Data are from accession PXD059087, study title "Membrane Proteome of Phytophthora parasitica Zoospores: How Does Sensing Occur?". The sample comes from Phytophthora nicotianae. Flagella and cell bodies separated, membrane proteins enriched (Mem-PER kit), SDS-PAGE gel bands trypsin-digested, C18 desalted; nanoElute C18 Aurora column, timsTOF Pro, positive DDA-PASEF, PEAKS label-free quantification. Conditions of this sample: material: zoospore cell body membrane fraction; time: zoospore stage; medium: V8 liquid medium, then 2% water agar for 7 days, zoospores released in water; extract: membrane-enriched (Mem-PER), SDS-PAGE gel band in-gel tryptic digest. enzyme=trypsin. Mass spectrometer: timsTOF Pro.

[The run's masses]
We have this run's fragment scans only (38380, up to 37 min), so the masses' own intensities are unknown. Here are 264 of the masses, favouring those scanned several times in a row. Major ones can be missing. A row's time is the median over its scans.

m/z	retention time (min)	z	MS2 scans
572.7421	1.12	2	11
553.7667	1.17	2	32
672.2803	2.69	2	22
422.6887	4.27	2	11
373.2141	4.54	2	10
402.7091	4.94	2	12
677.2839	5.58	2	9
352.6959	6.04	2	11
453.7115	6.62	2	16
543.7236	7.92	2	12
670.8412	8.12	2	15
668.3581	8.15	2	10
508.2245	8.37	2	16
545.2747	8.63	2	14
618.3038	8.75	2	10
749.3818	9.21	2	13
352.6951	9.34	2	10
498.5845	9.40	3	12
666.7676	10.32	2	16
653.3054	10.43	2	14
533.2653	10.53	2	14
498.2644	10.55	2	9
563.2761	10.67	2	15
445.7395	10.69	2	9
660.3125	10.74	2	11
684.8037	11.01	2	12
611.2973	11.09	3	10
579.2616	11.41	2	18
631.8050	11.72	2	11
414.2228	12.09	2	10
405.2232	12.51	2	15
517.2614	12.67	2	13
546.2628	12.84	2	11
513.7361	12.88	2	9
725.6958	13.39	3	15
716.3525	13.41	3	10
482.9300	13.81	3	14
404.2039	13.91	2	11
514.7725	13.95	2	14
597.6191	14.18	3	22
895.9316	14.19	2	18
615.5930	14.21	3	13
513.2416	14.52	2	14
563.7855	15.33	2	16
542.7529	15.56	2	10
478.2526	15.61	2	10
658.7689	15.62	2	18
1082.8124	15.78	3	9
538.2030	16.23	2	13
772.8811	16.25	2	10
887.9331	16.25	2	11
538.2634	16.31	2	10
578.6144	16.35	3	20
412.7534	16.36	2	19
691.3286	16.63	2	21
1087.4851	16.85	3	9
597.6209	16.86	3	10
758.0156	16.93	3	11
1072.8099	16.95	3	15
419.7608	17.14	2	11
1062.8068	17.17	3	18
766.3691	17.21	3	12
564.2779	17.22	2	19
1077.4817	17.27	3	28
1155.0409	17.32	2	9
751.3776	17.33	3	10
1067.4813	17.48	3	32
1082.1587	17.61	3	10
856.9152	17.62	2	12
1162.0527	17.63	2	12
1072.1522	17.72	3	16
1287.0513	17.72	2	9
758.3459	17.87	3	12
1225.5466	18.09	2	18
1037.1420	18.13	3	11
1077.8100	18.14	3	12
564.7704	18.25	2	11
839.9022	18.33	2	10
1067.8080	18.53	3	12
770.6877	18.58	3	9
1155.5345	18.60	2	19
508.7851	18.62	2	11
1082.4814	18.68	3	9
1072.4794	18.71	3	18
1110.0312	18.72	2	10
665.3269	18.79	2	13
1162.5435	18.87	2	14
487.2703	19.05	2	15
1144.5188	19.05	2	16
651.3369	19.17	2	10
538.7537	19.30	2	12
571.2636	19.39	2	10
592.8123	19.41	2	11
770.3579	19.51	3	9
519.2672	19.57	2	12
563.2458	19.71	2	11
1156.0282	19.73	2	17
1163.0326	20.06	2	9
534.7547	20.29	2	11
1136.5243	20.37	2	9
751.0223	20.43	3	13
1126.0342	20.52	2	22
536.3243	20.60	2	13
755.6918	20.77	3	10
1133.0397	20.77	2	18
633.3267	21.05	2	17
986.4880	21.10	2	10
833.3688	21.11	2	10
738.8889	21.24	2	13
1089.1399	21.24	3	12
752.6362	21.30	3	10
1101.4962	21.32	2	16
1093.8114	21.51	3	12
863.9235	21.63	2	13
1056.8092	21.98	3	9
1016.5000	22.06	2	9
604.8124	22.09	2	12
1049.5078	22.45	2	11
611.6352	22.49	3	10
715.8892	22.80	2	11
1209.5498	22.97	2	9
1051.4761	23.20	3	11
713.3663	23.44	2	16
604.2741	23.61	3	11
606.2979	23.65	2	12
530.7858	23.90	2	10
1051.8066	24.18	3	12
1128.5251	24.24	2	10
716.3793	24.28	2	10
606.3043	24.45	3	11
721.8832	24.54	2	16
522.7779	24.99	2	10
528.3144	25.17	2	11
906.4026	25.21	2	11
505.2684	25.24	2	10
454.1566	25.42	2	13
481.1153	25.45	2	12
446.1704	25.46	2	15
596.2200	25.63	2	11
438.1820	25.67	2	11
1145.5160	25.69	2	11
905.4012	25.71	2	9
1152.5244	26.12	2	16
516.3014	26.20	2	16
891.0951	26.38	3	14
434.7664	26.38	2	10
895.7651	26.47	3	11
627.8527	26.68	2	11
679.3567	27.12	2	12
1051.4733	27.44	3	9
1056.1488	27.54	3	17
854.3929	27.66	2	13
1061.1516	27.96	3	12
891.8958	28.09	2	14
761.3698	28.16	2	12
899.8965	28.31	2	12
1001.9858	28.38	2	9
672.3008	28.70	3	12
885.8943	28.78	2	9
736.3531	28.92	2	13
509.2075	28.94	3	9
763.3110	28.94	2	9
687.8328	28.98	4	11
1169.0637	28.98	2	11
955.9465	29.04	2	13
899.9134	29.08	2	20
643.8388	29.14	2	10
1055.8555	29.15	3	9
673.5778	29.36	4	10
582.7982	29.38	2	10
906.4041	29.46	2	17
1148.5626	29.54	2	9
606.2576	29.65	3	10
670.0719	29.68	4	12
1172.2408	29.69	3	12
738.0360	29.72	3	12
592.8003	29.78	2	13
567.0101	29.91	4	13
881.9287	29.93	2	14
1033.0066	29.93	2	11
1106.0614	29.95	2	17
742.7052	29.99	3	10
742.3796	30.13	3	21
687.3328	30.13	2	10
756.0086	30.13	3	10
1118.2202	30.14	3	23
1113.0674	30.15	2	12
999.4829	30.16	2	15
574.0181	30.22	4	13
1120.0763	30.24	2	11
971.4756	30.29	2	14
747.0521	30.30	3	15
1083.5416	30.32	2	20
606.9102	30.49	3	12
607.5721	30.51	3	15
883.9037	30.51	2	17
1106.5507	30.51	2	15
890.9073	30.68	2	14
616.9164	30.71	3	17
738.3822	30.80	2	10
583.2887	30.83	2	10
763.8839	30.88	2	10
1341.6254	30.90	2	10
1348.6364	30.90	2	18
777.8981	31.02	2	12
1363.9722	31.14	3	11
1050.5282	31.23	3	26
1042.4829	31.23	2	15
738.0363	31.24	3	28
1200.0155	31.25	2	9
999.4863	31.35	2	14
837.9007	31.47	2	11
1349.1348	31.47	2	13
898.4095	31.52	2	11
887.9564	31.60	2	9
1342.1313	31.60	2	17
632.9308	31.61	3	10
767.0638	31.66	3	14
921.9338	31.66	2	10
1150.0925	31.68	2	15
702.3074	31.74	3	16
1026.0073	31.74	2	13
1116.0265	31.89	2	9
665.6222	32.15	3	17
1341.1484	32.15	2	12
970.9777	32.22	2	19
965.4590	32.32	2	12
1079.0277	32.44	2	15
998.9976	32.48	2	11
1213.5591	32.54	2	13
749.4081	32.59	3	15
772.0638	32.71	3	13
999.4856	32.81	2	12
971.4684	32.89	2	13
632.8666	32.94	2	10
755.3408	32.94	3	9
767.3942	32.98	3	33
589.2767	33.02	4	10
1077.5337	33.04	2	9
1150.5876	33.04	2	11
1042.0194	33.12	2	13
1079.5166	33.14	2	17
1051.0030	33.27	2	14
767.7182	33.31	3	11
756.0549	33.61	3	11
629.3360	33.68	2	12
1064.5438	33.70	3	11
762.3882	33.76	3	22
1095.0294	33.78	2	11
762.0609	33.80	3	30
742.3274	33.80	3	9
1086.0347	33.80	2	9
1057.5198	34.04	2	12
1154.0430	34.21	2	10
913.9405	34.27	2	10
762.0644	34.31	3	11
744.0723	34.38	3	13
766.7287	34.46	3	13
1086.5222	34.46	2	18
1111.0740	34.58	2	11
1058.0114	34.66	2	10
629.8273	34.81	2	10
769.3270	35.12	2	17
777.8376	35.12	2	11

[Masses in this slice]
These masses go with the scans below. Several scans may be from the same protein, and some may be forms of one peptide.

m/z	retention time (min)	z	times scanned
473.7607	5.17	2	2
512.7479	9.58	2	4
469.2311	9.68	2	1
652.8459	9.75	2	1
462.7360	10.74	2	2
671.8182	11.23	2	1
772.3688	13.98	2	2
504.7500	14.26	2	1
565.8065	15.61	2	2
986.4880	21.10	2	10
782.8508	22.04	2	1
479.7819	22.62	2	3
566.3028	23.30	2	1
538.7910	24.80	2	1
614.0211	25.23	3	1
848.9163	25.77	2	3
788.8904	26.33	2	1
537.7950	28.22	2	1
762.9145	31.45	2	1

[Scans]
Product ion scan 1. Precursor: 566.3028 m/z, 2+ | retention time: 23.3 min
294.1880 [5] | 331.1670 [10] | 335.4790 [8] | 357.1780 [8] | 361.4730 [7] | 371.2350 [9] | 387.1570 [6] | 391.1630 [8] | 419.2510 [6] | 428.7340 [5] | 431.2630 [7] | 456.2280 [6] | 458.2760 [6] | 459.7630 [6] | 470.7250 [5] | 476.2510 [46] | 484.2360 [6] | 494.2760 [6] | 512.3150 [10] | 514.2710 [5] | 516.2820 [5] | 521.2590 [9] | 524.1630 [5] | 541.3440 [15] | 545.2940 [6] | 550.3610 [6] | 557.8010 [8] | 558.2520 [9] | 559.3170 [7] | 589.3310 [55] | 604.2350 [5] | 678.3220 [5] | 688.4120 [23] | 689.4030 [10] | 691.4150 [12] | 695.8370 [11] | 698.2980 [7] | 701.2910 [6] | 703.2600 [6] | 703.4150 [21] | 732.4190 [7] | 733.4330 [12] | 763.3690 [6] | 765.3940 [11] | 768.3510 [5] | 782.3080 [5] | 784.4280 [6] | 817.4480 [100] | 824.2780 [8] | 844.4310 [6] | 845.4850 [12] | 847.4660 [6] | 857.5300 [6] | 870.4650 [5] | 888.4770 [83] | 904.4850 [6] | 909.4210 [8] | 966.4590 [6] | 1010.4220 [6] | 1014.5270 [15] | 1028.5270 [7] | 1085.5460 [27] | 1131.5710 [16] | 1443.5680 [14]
Suggested sequence: GSVADLIGANSK (confidence 0.99)
Fragment ions: {"y5+": 476.25, "y6+": 589.33, "y8+": 817.45, "y9+": 888.48, "y10++": 494.28, "b9+": 784.43, "y3-NH3+": 331.17, "y9-H2O+": 870.47, "precursor-NH3++": 557.80}

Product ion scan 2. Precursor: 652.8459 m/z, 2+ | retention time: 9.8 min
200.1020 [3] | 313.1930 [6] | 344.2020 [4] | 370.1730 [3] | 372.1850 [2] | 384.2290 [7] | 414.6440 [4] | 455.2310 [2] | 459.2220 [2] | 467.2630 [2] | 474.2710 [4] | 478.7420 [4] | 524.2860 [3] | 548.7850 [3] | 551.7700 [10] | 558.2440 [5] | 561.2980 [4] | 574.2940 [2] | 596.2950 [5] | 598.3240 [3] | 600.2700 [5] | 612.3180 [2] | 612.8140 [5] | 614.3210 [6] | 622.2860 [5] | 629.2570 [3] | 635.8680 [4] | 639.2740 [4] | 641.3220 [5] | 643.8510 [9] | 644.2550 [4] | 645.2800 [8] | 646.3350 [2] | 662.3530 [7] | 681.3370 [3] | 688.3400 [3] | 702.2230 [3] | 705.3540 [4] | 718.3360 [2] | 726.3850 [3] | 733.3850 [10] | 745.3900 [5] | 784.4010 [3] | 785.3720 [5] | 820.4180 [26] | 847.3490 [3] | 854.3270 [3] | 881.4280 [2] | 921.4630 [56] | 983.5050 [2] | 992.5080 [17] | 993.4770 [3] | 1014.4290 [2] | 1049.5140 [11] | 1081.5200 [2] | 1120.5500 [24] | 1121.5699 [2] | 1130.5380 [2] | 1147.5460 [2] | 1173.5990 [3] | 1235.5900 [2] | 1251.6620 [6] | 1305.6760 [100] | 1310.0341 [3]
Suggested sequence: IAAGATSATSNVGGK (confidence 0.99)
Fragment ions: {"y5+": 474.27, "y6+": 561.30, "y7+": 662.35, "y8+": 733.39, "y9+": 820.42, "y10+": 921.46, "y11+": 992.51, "y12+": 1049.51, "y13+": 1120.55, "y14++": 596.30, "b4+": 313.19, "b5+": 384.23, "y13-H2O++": 551.77, "y14-H2O+": 1173.60, "b6-H2O+": 467.26, "b9-H2O+": 726.39, "precursor-H2O++": 643.85, "int. AAG": 200.10}

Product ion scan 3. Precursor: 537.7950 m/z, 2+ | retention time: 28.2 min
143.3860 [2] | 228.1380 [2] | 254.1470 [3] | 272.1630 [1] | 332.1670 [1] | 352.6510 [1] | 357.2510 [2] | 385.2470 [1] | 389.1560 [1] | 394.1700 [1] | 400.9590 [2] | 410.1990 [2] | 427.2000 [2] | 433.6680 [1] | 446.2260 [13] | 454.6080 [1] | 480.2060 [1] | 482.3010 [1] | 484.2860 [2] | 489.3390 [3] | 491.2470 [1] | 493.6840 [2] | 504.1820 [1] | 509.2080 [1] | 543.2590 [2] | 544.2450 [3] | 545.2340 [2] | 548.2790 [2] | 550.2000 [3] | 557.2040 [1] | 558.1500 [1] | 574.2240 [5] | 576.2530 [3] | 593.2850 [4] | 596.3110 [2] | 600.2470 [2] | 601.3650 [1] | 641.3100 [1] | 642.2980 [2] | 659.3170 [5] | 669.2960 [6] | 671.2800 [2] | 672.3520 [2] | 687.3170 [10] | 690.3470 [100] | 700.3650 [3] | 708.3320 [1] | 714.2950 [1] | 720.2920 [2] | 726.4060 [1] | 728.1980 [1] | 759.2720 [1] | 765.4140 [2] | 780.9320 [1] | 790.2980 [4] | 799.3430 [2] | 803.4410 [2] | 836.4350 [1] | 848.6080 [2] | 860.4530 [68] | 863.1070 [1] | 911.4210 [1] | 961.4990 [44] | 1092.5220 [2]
Suggested sequence: ITGLPFPSDK (confidence 0.99)
Fragment ions: {"y4+": 446.23, "y5+": 593.29, "y6+": 690.35, "y7+": 803.44, "y8+": 860.45, "y9+": 961.50, "b3+": 272.16, "b4+": 385.25, "b5+": 482.30, "b7+": 726.41, "b3-H2O+": 254.15, "a4+": 357.25, "int. PFPSD": 544.25}

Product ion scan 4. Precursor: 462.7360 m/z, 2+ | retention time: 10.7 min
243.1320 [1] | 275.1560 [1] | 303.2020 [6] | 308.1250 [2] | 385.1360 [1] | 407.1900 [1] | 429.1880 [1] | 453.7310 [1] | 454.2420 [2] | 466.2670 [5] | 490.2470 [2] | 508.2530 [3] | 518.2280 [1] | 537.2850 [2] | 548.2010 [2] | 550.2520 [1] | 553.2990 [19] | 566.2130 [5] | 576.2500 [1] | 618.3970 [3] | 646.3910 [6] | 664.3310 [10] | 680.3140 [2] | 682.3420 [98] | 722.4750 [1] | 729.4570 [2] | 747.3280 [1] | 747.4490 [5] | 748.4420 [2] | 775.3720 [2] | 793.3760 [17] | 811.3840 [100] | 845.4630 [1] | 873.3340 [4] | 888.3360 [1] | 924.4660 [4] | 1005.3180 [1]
Suggested sequence: LEESYGVK (confidence 0.99)
Fragment ions: {"y3+": 303.20, "y4+": 466.27, "y5+": 553.30, "y6+": 682.34, "y7+": 811.38, "b2+": 243.13, "y6-H2O+": 664.33, "y7-H2O+": 793.38, "precursor-H2O++": 453.73, "precursor+": 924.47, "int. SYG": 308.13, "int. SYGV": 407.19}

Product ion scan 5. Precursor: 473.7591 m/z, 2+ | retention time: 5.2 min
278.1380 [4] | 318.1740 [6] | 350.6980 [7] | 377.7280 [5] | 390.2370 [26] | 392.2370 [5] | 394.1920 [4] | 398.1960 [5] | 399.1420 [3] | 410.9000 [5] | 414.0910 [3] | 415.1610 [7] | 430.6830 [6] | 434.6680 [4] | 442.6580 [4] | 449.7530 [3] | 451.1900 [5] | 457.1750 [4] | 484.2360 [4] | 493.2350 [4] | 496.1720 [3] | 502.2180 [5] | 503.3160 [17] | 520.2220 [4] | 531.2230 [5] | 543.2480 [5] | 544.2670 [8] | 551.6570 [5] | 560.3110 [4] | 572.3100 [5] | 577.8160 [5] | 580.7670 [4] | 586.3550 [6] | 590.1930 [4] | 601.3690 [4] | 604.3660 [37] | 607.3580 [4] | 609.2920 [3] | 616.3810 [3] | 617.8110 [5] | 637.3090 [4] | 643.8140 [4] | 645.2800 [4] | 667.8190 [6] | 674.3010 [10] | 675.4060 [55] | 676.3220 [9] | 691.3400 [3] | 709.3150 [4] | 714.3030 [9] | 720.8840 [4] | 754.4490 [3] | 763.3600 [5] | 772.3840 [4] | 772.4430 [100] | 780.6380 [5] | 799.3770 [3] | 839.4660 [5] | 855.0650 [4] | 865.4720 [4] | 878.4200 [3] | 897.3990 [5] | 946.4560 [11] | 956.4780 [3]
Suggested sequence: no peptide assigned

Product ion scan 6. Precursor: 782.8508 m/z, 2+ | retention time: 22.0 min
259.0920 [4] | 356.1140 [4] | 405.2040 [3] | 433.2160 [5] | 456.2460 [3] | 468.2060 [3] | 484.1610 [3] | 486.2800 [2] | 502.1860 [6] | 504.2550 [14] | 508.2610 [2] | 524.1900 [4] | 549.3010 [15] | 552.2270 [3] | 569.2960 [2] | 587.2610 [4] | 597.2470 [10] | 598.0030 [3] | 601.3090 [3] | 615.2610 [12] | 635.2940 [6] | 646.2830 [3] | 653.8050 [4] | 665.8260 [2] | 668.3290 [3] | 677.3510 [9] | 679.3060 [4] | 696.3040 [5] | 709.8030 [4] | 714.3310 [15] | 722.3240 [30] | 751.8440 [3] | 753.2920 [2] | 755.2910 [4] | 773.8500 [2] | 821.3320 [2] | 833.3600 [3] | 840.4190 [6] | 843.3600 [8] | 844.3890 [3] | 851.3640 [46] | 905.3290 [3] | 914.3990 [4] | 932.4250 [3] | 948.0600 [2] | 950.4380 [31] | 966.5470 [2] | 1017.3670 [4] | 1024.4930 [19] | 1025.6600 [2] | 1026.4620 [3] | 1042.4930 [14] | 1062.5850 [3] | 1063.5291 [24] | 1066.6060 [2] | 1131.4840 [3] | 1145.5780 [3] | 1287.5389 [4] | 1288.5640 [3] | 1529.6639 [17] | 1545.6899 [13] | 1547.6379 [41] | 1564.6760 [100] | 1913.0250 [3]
Suggested sequence: EEDQLVESMAGSGGR (confidence 0.99)
Fragment ions: {"y5+": 433.22, "y6+": 504.26, "y7+": 635.29, "y8+": 722.32, "y9+": 851.36, "y10+": 950.44, "y11+": 1063.53, "y13++": 653.81, "b2+": 259.09, "b4+": 502.19, "b5+": 615.26, "b6+": 714.33, "b7+": 843.36, "y9-H2O+": 833.36, "y10-H2O+": 932.43, "y14-NH3++": 709.80, "b3-H2O+": 356.11, "b4-H2O+": 484.16, "b5-H2O+": 597.25, "precursor-H2O++": 773.85, "int. DQLV": 456.25}

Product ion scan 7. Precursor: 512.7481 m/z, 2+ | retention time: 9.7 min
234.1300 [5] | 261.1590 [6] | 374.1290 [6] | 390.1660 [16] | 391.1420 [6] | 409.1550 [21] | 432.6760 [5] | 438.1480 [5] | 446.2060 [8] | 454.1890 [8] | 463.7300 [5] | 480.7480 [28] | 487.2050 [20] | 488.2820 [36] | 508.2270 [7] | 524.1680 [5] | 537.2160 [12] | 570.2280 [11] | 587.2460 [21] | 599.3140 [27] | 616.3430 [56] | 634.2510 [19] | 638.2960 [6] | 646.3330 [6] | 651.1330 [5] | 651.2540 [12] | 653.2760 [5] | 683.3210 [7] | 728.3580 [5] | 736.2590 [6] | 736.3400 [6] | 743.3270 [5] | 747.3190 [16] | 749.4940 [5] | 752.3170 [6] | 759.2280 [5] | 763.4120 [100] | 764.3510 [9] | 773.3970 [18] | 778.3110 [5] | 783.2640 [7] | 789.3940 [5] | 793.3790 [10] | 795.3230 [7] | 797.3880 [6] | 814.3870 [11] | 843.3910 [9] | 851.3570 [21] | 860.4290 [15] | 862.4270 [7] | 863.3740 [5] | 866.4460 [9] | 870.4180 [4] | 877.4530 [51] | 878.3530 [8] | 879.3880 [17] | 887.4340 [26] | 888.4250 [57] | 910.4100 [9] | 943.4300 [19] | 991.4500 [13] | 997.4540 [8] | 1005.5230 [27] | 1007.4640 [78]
Suggested sequence: M(ox)NFQNINK (confidence 0.99)
Fragment ions: {"y2+": 261.16, "y4+": 488.28, "y5+": 616.34, "y6+": 763.41, "y7+": 877.45, "b3+": 409.16, "b4+": 537.22, "b5+": 651.25, "b6+": 764.35, "y5-NH3+": 599.31, "y7-NH3+": 860.43, "b3-H2O+": 391.14, "b6-NH3+": 747.32, "b7-CH4SO+": 814.39, "precursor-CH4SO++": 480.75}

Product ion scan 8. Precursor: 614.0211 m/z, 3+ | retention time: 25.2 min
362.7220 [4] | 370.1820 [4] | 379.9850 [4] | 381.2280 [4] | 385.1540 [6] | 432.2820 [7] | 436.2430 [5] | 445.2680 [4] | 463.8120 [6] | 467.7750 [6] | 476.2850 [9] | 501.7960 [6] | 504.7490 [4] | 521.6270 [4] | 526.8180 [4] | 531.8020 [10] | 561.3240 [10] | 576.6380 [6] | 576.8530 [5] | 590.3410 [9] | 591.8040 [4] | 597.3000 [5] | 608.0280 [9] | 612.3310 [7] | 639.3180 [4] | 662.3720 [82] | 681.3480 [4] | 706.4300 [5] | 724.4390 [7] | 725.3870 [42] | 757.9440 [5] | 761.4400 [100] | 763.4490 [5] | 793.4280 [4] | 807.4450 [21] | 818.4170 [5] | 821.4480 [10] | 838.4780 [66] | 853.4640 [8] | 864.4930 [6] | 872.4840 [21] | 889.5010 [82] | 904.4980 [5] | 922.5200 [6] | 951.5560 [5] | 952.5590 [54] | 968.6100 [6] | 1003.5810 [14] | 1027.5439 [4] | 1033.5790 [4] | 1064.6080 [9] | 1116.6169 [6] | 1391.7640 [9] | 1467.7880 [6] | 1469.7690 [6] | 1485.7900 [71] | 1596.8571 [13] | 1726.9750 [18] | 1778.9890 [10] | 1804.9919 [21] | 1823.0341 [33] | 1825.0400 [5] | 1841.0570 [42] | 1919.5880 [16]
Suggested sequence: LIKPGNTNLQVTEALTK (confidence 0.99)
Fragment ions: {"y4+": 432.28, "y5+": 561.32, "y6+": 662.37, "y7+": 761.44, "y7++": 381.23, "y8+": 889.50, "y9++": 501.80, "y10+": 1116.62, "y14+": 1485.79, "y15++": 807.45, "y16+": 1726.98, "b7+": 724.44, "b7++": 362.72, "b8+": 838.48, "b9+": 951.56, "b9++": 476.29, "y8-H2O++": 436.24, "y14-H2O+": 1467.79, "y15-NH3+": 1596.86, "b7-H2O+": 706.43, "b8-NH3+": 821.45, "b9-NH3++": 467.78, "b10-NH3++": 531.80, "b13-NH3+": 1391.76, "int. PGNTNL": 597.30}

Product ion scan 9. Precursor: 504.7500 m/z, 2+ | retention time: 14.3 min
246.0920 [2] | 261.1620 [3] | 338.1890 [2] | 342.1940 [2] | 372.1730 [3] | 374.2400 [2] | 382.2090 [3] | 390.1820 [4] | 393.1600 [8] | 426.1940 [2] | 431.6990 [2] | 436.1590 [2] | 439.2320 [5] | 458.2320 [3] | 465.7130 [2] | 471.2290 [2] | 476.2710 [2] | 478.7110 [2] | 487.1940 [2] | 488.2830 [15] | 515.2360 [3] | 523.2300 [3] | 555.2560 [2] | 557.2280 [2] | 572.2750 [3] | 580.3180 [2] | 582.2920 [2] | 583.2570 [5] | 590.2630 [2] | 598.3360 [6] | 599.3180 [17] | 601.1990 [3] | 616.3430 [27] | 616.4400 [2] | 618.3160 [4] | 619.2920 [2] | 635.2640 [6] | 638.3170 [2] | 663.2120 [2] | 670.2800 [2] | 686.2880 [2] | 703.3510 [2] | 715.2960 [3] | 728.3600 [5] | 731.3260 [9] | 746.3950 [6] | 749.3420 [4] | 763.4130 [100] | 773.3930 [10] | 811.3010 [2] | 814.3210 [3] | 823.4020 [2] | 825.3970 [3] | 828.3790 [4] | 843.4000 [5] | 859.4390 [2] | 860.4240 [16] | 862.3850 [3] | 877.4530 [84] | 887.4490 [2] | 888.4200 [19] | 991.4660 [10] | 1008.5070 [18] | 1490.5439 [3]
Compared with scan 7, this peptide measures about 16.00 Da lighter. Recurring here: scan 7's y4+, y5+, y6+ and y7+. Shifted by that mass: scan 7's b3+ to 393.16, b5+ to 635.26.
Suggested sequence: MNFQNINK (confidence 0.99)
Fragment ions: {"y3+": 374.24, "y4+": 488.28, "y5+": 616.34, "y6+": 763.41, "y6++": 382.21, "y7+": 877.45, "y7++": 439.23, "b2+": 246.09, "b3+": 393.16, "b5+": 635.26, "b7+": 862.39, "y5-NH3+": 599.32, "y7-NH3+": 860.42, "b6-NH3+": 731.33}

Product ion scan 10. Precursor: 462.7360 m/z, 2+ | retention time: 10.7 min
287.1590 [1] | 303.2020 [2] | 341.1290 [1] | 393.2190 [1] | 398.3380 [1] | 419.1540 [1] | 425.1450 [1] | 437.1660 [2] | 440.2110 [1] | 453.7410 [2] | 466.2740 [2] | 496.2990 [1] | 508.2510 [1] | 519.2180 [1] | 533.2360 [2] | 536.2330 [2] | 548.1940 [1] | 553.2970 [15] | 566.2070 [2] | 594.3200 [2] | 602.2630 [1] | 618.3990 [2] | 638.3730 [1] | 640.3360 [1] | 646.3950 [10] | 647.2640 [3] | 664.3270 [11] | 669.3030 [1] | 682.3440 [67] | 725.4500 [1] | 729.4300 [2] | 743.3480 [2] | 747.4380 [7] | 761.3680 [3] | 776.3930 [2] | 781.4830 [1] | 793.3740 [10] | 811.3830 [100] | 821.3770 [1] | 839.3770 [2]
The same precursor as scan 4 and at about the same time. Shared peaks include scan 4's y3+, y5+, y6+ and y7+.
Suggested sequence: LEESYGVK (confidence 0.99)
Fragment ions: {"y3+": 303.20, "y5+": 553.30, "y6+": 682.34, "y7+": 811.38, "y6-H2O+": 664.33, "y7-H2O+": 793.37, "int. ESYG": 437.17}

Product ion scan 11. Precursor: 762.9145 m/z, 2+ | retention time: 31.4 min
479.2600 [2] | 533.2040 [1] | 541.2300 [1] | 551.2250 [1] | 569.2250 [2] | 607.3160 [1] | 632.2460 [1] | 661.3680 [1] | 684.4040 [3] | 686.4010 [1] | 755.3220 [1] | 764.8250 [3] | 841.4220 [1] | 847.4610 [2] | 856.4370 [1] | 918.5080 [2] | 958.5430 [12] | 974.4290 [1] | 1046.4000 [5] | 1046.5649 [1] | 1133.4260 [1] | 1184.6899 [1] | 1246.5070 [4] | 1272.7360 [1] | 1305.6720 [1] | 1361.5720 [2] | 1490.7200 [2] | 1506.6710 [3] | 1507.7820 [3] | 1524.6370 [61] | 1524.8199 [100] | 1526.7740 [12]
Suggested sequence: HDLLQAYPILEGR (confidence 0.90)
Fragment ions: {"y6+": 684.40, "y7+": 847.46, "y8+": 918.51, "y9+": 1046.56, "y11+": 1272.74, "b4+": 479.26, "b5+": 607.32, "b7+": 841.42, "precursor+": 1524.82}

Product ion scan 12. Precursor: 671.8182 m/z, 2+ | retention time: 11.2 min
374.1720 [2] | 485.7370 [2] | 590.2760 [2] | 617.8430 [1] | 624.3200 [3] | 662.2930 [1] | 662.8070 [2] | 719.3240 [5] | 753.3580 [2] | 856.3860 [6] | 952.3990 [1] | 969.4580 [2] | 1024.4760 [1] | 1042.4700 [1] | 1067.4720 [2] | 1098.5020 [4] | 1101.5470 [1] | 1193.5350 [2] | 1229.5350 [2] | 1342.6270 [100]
Suggested sequence: LMELHEGGAEEK (confidence 0.99)
Fragment ions: {"y6+": 590.28, "y7+": 719.32, "y8+": 856.39, "y9+": 969.46, "y10+": 1098.50, "y11+": 1229.54, "b3+": 374.17, "b5+": 624.32, "b6+": 753.36, "b10+": 1067.47, "precursor-H2O++": 662.81, "precursor+": 1342.63}

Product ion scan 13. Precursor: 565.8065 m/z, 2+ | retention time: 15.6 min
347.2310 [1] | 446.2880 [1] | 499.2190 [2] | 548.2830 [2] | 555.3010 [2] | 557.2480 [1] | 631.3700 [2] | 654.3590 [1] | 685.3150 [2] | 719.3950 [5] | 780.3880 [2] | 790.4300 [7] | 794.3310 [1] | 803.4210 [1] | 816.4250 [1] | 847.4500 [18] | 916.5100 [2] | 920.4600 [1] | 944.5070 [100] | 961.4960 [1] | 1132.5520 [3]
Suggested sequence: SVPGASGEVSLK (confidence 0.99)
Fragment ions: {"y3+": 347.23, "y7+": 719.40, "y8+": 790.43, "y9+": 847.45, "y10+": 944.51, "b8+": 685.32, "int. PGASGE": 499.22}

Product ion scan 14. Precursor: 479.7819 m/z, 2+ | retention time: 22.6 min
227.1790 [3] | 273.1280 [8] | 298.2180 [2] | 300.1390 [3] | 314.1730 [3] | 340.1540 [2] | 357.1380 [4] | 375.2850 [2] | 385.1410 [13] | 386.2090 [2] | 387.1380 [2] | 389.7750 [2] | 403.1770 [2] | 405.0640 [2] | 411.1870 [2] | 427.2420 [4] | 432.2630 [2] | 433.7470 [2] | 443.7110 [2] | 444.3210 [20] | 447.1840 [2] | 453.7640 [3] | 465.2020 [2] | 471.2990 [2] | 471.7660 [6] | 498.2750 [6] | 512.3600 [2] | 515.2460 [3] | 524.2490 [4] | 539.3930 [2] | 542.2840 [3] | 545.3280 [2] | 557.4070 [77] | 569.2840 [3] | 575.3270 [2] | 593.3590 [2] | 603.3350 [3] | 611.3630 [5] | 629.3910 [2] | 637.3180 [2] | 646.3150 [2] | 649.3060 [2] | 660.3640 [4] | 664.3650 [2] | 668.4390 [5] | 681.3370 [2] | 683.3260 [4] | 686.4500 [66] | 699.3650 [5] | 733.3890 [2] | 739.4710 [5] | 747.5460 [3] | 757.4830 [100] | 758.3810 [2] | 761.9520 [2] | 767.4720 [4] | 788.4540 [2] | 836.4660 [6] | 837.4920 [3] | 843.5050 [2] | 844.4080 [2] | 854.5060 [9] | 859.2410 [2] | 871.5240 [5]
Suggested sequence: SNAEIALLK (confidence 0.99)
Fragment ions: {"y4+": 444.32, "y5+": 557.41, "y6+": 686.45, "y7+": 757.48, "y8+": 871.52, "b5+": 515.25, "b7+": 699.37, "y6-H2O+": 668.44, "y7-H2O+": 739.47, "y8-NH3+": 854.51, "b4-NH3+": 385.14, "int. AEI": 314.17}

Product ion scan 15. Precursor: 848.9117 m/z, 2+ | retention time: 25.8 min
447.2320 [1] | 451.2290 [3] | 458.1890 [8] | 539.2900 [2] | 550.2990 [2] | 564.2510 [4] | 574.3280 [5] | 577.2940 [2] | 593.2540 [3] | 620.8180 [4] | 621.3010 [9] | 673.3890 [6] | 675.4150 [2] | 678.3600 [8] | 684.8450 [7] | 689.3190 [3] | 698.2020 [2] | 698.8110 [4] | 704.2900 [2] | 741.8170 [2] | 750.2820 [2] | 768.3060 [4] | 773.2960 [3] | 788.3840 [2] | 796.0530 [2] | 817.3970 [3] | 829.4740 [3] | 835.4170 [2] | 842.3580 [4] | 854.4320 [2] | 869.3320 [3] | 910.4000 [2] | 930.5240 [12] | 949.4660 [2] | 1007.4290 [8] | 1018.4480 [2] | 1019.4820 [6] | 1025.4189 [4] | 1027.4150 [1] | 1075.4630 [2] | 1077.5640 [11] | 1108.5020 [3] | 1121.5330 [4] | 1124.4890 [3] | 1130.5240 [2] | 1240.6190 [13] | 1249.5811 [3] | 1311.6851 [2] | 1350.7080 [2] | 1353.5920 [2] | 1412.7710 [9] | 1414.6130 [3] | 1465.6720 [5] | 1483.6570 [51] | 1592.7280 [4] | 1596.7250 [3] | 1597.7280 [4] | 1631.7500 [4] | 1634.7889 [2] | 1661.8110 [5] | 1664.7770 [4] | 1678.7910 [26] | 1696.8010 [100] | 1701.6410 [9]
Suggested sequence: VISM(ox)QDGGDVGAVFER selected as M+1 (confidence 0.99)
Fragment ions: {"y3+": 451.23, "y4+": 550.30, "y6+": 678.36, "y9+": 949.47, "y11+": 1121.53, "y12+": 1249.58, "y13++": 698.81, "y14+": 1483.66, "y15+": 1596.73, "b4+": 447.23, "b10+": 1018.45, "b11+": 1075.46, "y15+ isotope": 1597.73}

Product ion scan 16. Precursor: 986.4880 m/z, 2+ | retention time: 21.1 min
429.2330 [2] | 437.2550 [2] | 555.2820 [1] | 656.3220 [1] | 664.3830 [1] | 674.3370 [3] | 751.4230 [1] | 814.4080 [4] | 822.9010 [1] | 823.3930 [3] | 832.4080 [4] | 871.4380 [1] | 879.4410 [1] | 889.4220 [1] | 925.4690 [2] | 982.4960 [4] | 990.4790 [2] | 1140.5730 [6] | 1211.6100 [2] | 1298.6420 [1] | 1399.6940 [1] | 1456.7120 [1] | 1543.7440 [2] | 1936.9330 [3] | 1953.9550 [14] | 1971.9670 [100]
Suggested sequence: VDITSGTSAGTGSSSGAVYVR (confidence 0.99)
Fragment ions: {"y3+": 437.26, "y6+": 664.38, "y7+": 751.42, "y9+": 925.47, "y10+": 982.50, "y12+": 1140.57, "y13+": 1211.61, "y14+": 1298.64, "y15+": 1399.69, "y16+": 1456.71, "y17+": 1543.74, "y18++": 822.90, "y19++": 879.44, "b4+": 429.23, "b7+": 674.34, "b9+": 832.41, "b10+": 889.42, "b11+": 990.48, "b6-H2O+": 555.28, "b7-H2O+": 656.32, "b9-H2O+": 814.41, "precursor+": 1971.97}

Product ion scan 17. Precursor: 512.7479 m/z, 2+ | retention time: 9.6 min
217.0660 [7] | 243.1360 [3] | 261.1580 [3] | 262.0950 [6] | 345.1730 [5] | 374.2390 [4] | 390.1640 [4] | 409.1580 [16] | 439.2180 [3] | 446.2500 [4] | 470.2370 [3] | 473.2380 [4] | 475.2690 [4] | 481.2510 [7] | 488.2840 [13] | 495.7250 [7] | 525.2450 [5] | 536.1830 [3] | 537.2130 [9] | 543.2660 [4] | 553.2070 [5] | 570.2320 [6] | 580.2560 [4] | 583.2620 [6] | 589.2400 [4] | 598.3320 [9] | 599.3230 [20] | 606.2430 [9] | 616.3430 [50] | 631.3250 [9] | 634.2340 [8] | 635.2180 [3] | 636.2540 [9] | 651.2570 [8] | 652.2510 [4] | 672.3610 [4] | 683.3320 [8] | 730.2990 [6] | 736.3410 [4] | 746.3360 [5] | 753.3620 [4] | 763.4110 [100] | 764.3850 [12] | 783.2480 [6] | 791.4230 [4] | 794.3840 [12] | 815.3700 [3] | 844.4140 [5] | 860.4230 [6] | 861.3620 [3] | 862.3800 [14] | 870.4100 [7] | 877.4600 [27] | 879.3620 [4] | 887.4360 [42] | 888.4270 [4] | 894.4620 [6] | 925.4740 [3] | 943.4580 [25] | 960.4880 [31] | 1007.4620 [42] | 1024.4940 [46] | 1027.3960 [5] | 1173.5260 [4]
The same precursor as scan 7 and at about the same time. The peaks in common include that scan's b3+, b4+, b5+, y2+, y4+, y5+, y6+ and y7+.
Suggested sequence: M(ox)NFQNINK (confidence 0.99)
Fragment ions: {"y2+": 261.16, "y3+": 374.24, "y4+": 488.28, "y5+": 616.34, "y6+": 763.41, "y7+": 877.46, "b3+": 409.16, "b4+": 537.21, "b5+": 651.26, "y5-NH3+": 599.32, "y7-NH3+": 860.42, "b5-NH3+": 634.23, "b6-H2O+": 746.34, "b7-NH3+": 861.36, "precursor+": 1024.49, "int. QNIN": 470.24}

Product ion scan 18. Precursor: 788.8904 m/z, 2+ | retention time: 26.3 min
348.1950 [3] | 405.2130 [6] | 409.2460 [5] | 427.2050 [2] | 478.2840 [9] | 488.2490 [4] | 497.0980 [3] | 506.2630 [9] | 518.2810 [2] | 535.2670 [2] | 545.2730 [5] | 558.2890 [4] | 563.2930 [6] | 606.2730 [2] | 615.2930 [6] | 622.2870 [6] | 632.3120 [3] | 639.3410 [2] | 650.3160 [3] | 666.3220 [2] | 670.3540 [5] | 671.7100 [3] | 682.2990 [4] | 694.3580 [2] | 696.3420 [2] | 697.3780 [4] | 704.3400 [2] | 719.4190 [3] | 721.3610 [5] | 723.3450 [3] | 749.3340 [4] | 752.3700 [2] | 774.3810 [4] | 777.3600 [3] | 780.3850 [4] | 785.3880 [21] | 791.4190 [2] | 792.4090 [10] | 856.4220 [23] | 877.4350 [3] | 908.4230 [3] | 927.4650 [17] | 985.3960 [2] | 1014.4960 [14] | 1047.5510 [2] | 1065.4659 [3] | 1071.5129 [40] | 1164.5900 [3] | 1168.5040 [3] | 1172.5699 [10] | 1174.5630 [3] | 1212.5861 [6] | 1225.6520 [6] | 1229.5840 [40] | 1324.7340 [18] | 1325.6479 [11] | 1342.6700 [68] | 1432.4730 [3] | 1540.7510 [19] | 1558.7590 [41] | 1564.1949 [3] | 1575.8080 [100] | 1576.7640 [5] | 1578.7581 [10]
Suggested sequence: AYIGTGSAADGGFYVK (confidence 0.99)
Fragment ions: {"y3+": 409.25, "y6+": 670.35, "y7+": 785.39, "y8+": 856.42, "y9+": 927.47, "y10+": 1014.50, "y11+": 1071.51, "y12+": 1172.57, "y13+": 1229.58, "y13++": 615.29, "y14+": 1342.67, "b3+": 348.20, "b4+": 405.21, "b5+": 506.26, "b6+": 563.29, "b7+": 650.32, "b8+": 721.36, "y14-NH3+": 1325.65, "b5-H2O+": 488.25, "b6-H2O+": 545.27, "b7-H2O+": 632.31, "b9-H2O+": 774.38, "precursor-NH3++": 780.39, "precursor+": 1576.76}

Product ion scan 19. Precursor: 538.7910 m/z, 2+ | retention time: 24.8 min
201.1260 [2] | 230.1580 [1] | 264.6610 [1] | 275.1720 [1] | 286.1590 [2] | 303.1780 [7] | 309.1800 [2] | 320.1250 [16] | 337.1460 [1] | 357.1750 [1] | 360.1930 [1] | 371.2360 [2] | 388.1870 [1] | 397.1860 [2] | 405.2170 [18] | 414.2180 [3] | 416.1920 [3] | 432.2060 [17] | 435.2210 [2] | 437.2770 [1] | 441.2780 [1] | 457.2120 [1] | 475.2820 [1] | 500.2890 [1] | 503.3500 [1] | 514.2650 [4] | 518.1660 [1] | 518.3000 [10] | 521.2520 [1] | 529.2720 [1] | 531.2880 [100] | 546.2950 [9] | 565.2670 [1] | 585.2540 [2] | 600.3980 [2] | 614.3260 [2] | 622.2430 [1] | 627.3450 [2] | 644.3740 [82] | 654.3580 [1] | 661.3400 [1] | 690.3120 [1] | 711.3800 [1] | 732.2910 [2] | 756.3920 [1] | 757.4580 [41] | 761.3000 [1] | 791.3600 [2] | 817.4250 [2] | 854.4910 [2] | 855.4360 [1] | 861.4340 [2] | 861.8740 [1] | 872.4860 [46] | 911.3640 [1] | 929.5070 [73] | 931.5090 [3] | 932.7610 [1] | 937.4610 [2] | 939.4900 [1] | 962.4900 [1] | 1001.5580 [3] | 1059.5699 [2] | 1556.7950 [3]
Suggested sequence: FGDLIVEQR (confidence 0.99)
Fragment ions: {"y2+": 303.18, "y4+": 531.29, "y5+": 644.37, "y6+": 757.46, "y7+": 872.49, "y8+": 929.51, "b3+": 320.13, "b5+": 546.30, "y4-NH3+": 514.27, "b6-H2O+": 627.35, "b7-H2O+": 756.39, "a5+": 518.30, "int. VEQ": 357.18}

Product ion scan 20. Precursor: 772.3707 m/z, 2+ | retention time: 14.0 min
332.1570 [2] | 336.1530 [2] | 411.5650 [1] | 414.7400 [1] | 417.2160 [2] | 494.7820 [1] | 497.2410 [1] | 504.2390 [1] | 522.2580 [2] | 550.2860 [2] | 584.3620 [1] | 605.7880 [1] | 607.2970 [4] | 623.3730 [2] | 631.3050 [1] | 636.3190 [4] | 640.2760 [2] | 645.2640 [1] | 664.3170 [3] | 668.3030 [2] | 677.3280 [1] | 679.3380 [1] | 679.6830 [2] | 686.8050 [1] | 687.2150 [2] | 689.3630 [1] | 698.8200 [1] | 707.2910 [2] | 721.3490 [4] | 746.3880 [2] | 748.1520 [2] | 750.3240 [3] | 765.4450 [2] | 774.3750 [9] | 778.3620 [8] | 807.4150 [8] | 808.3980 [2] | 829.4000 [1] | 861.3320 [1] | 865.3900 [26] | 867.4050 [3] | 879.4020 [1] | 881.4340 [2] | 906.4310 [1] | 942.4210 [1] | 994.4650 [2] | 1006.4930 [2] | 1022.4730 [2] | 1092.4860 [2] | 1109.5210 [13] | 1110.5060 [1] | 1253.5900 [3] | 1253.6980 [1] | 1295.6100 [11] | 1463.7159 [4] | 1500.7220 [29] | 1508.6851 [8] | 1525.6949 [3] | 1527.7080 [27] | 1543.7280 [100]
Suggested sequence: no reliable match

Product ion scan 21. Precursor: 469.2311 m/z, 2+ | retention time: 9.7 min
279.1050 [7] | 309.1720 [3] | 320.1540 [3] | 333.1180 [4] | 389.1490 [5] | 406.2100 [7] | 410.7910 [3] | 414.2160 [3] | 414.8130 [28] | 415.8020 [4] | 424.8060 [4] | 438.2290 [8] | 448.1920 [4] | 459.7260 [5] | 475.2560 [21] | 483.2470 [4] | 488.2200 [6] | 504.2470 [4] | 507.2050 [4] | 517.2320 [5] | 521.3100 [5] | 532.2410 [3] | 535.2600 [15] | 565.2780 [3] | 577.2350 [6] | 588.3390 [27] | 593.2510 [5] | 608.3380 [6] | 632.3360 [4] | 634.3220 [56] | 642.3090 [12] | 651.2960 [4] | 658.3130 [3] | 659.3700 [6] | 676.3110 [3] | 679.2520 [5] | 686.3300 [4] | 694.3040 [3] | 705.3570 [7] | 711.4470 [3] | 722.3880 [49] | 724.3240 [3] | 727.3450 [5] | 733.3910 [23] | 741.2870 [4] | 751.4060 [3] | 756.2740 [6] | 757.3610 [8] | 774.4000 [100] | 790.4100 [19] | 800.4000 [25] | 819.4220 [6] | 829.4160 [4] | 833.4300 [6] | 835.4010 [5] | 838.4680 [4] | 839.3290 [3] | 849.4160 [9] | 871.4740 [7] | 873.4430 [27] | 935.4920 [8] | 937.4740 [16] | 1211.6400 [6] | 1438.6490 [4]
Suggested sequence: M(ox)GVVEC(cam)VK (confidence 0.99)
Fragment ions: {"y3+": 406.21, "y4+": 535.26, "y5+": 634.32, "y6+": 733.39, "y7+": 790.41, "b5+": 532.24, "b7-CH4SO+": 727.35, "a5+": 504.25}

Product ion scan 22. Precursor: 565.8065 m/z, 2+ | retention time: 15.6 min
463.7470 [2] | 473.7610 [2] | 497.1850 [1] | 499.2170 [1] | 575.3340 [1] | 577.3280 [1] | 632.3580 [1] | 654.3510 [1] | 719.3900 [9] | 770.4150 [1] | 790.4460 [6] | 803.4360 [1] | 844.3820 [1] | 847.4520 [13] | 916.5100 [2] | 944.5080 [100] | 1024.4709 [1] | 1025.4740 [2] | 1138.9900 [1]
Same precursor as scan 13 and at about the same time. Shared peaks include that scan's y7+, y8+, y9+ and y10+.
Suggested sequence: SVPGASGEVSLK (confidence 0.99)
Fragment ions: {"y5+": 575.33, "y6+": 632.36, "y7+": 719.39, "y8+": 790.45, "y9+": 847.45, "y10+": 944.51, "y10-H2O++": 463.75, "int. PGASGE": 499.22}

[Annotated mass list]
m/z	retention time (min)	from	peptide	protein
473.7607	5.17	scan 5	not assigned	-
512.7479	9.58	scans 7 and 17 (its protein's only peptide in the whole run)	M(ox)NFQNINK	cox1 (rests on one peptide)
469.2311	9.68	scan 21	M(ox)GVVEC(cam)VK	DNA-binding protein, 42 kDa (W2I4Q7)
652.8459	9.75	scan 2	IAAGATSATSNVGGK	Uncharacterized protein (A0A0W8C564)
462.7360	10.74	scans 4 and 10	LEESYGVK	DNA-binding protein, 42 kDa (W2I4Q7)
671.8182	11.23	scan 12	LMELHEGGAEEK	Small ribosomal subunit protein eS1 (W2JL72)
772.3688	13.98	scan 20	not assigned	-
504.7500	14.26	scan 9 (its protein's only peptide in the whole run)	MNFQNINK	cox1 (rests on one peptide)
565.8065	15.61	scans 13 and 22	SVPGASGEVSLK	Uncharacterized protein (A0A0W8C564)
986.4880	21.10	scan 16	VDITSGTSAGTGSSSGAVYVR	Uncharacterized protein (A0A0W8C564)
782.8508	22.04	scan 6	EEDQLVESMAGSGGR	Small ribosomal subunit protein eS1 (W2JL72)
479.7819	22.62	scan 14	SNAEIALLK	Annexin (Annexin) Family (A0A0W8CFB9)
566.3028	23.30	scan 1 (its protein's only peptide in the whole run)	GSVADLIGANSK	cysteine desulfurase (W2GBN6) (rests on one peptide)
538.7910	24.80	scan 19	FGDLIVEQR	DNA-binding protein, 42 kDa (W2I4Q7)
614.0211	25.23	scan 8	LIKPGNTNLQVTEALTK	DNA-binding protein, 42 kDa (W2I4Q7)
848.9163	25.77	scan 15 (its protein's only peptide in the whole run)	VISM(ox)QDGGDVGAVFER selected as M+1	Creatine kinase (W2LBS9) (rests on one peptide)
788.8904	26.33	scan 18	AYIGTGSAADGGFYVK	Uncharacterized protein (A0A0W8C564)
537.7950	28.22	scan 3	ITGLPFPSDK	DNA-binding protein, 42 kDa (W2I4Q7)
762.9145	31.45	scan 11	HDLLQAYPILEGR	DNA-binding protein, 42 kDa (W2I4Q7)

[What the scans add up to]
- Scans 2, 13, 16, 18 and 22: 4 peptides of Uncharacterized protein (AM587_10006153, A0A0W8C564). These scans cover residues 396-410, 636-656, 1245-1256 and 1571-1586 of its 1762 residues.
- Scans 3, 4, 8, 10, 11, 19 and 21: 6 peptides of DNA-binding protein, 42 kDa (L916_17666, W2I4Q7). These scans cover residues 68-76, 177-201, 310-330 and 352-361 of its 393 residues.
- Scans 6 and 12: 2 peptides of Small ribosomal subunit protein eS1 (AM587_10012785, W2JL72). These scans cover residues 228-239 and 246-260 of its 261 residues.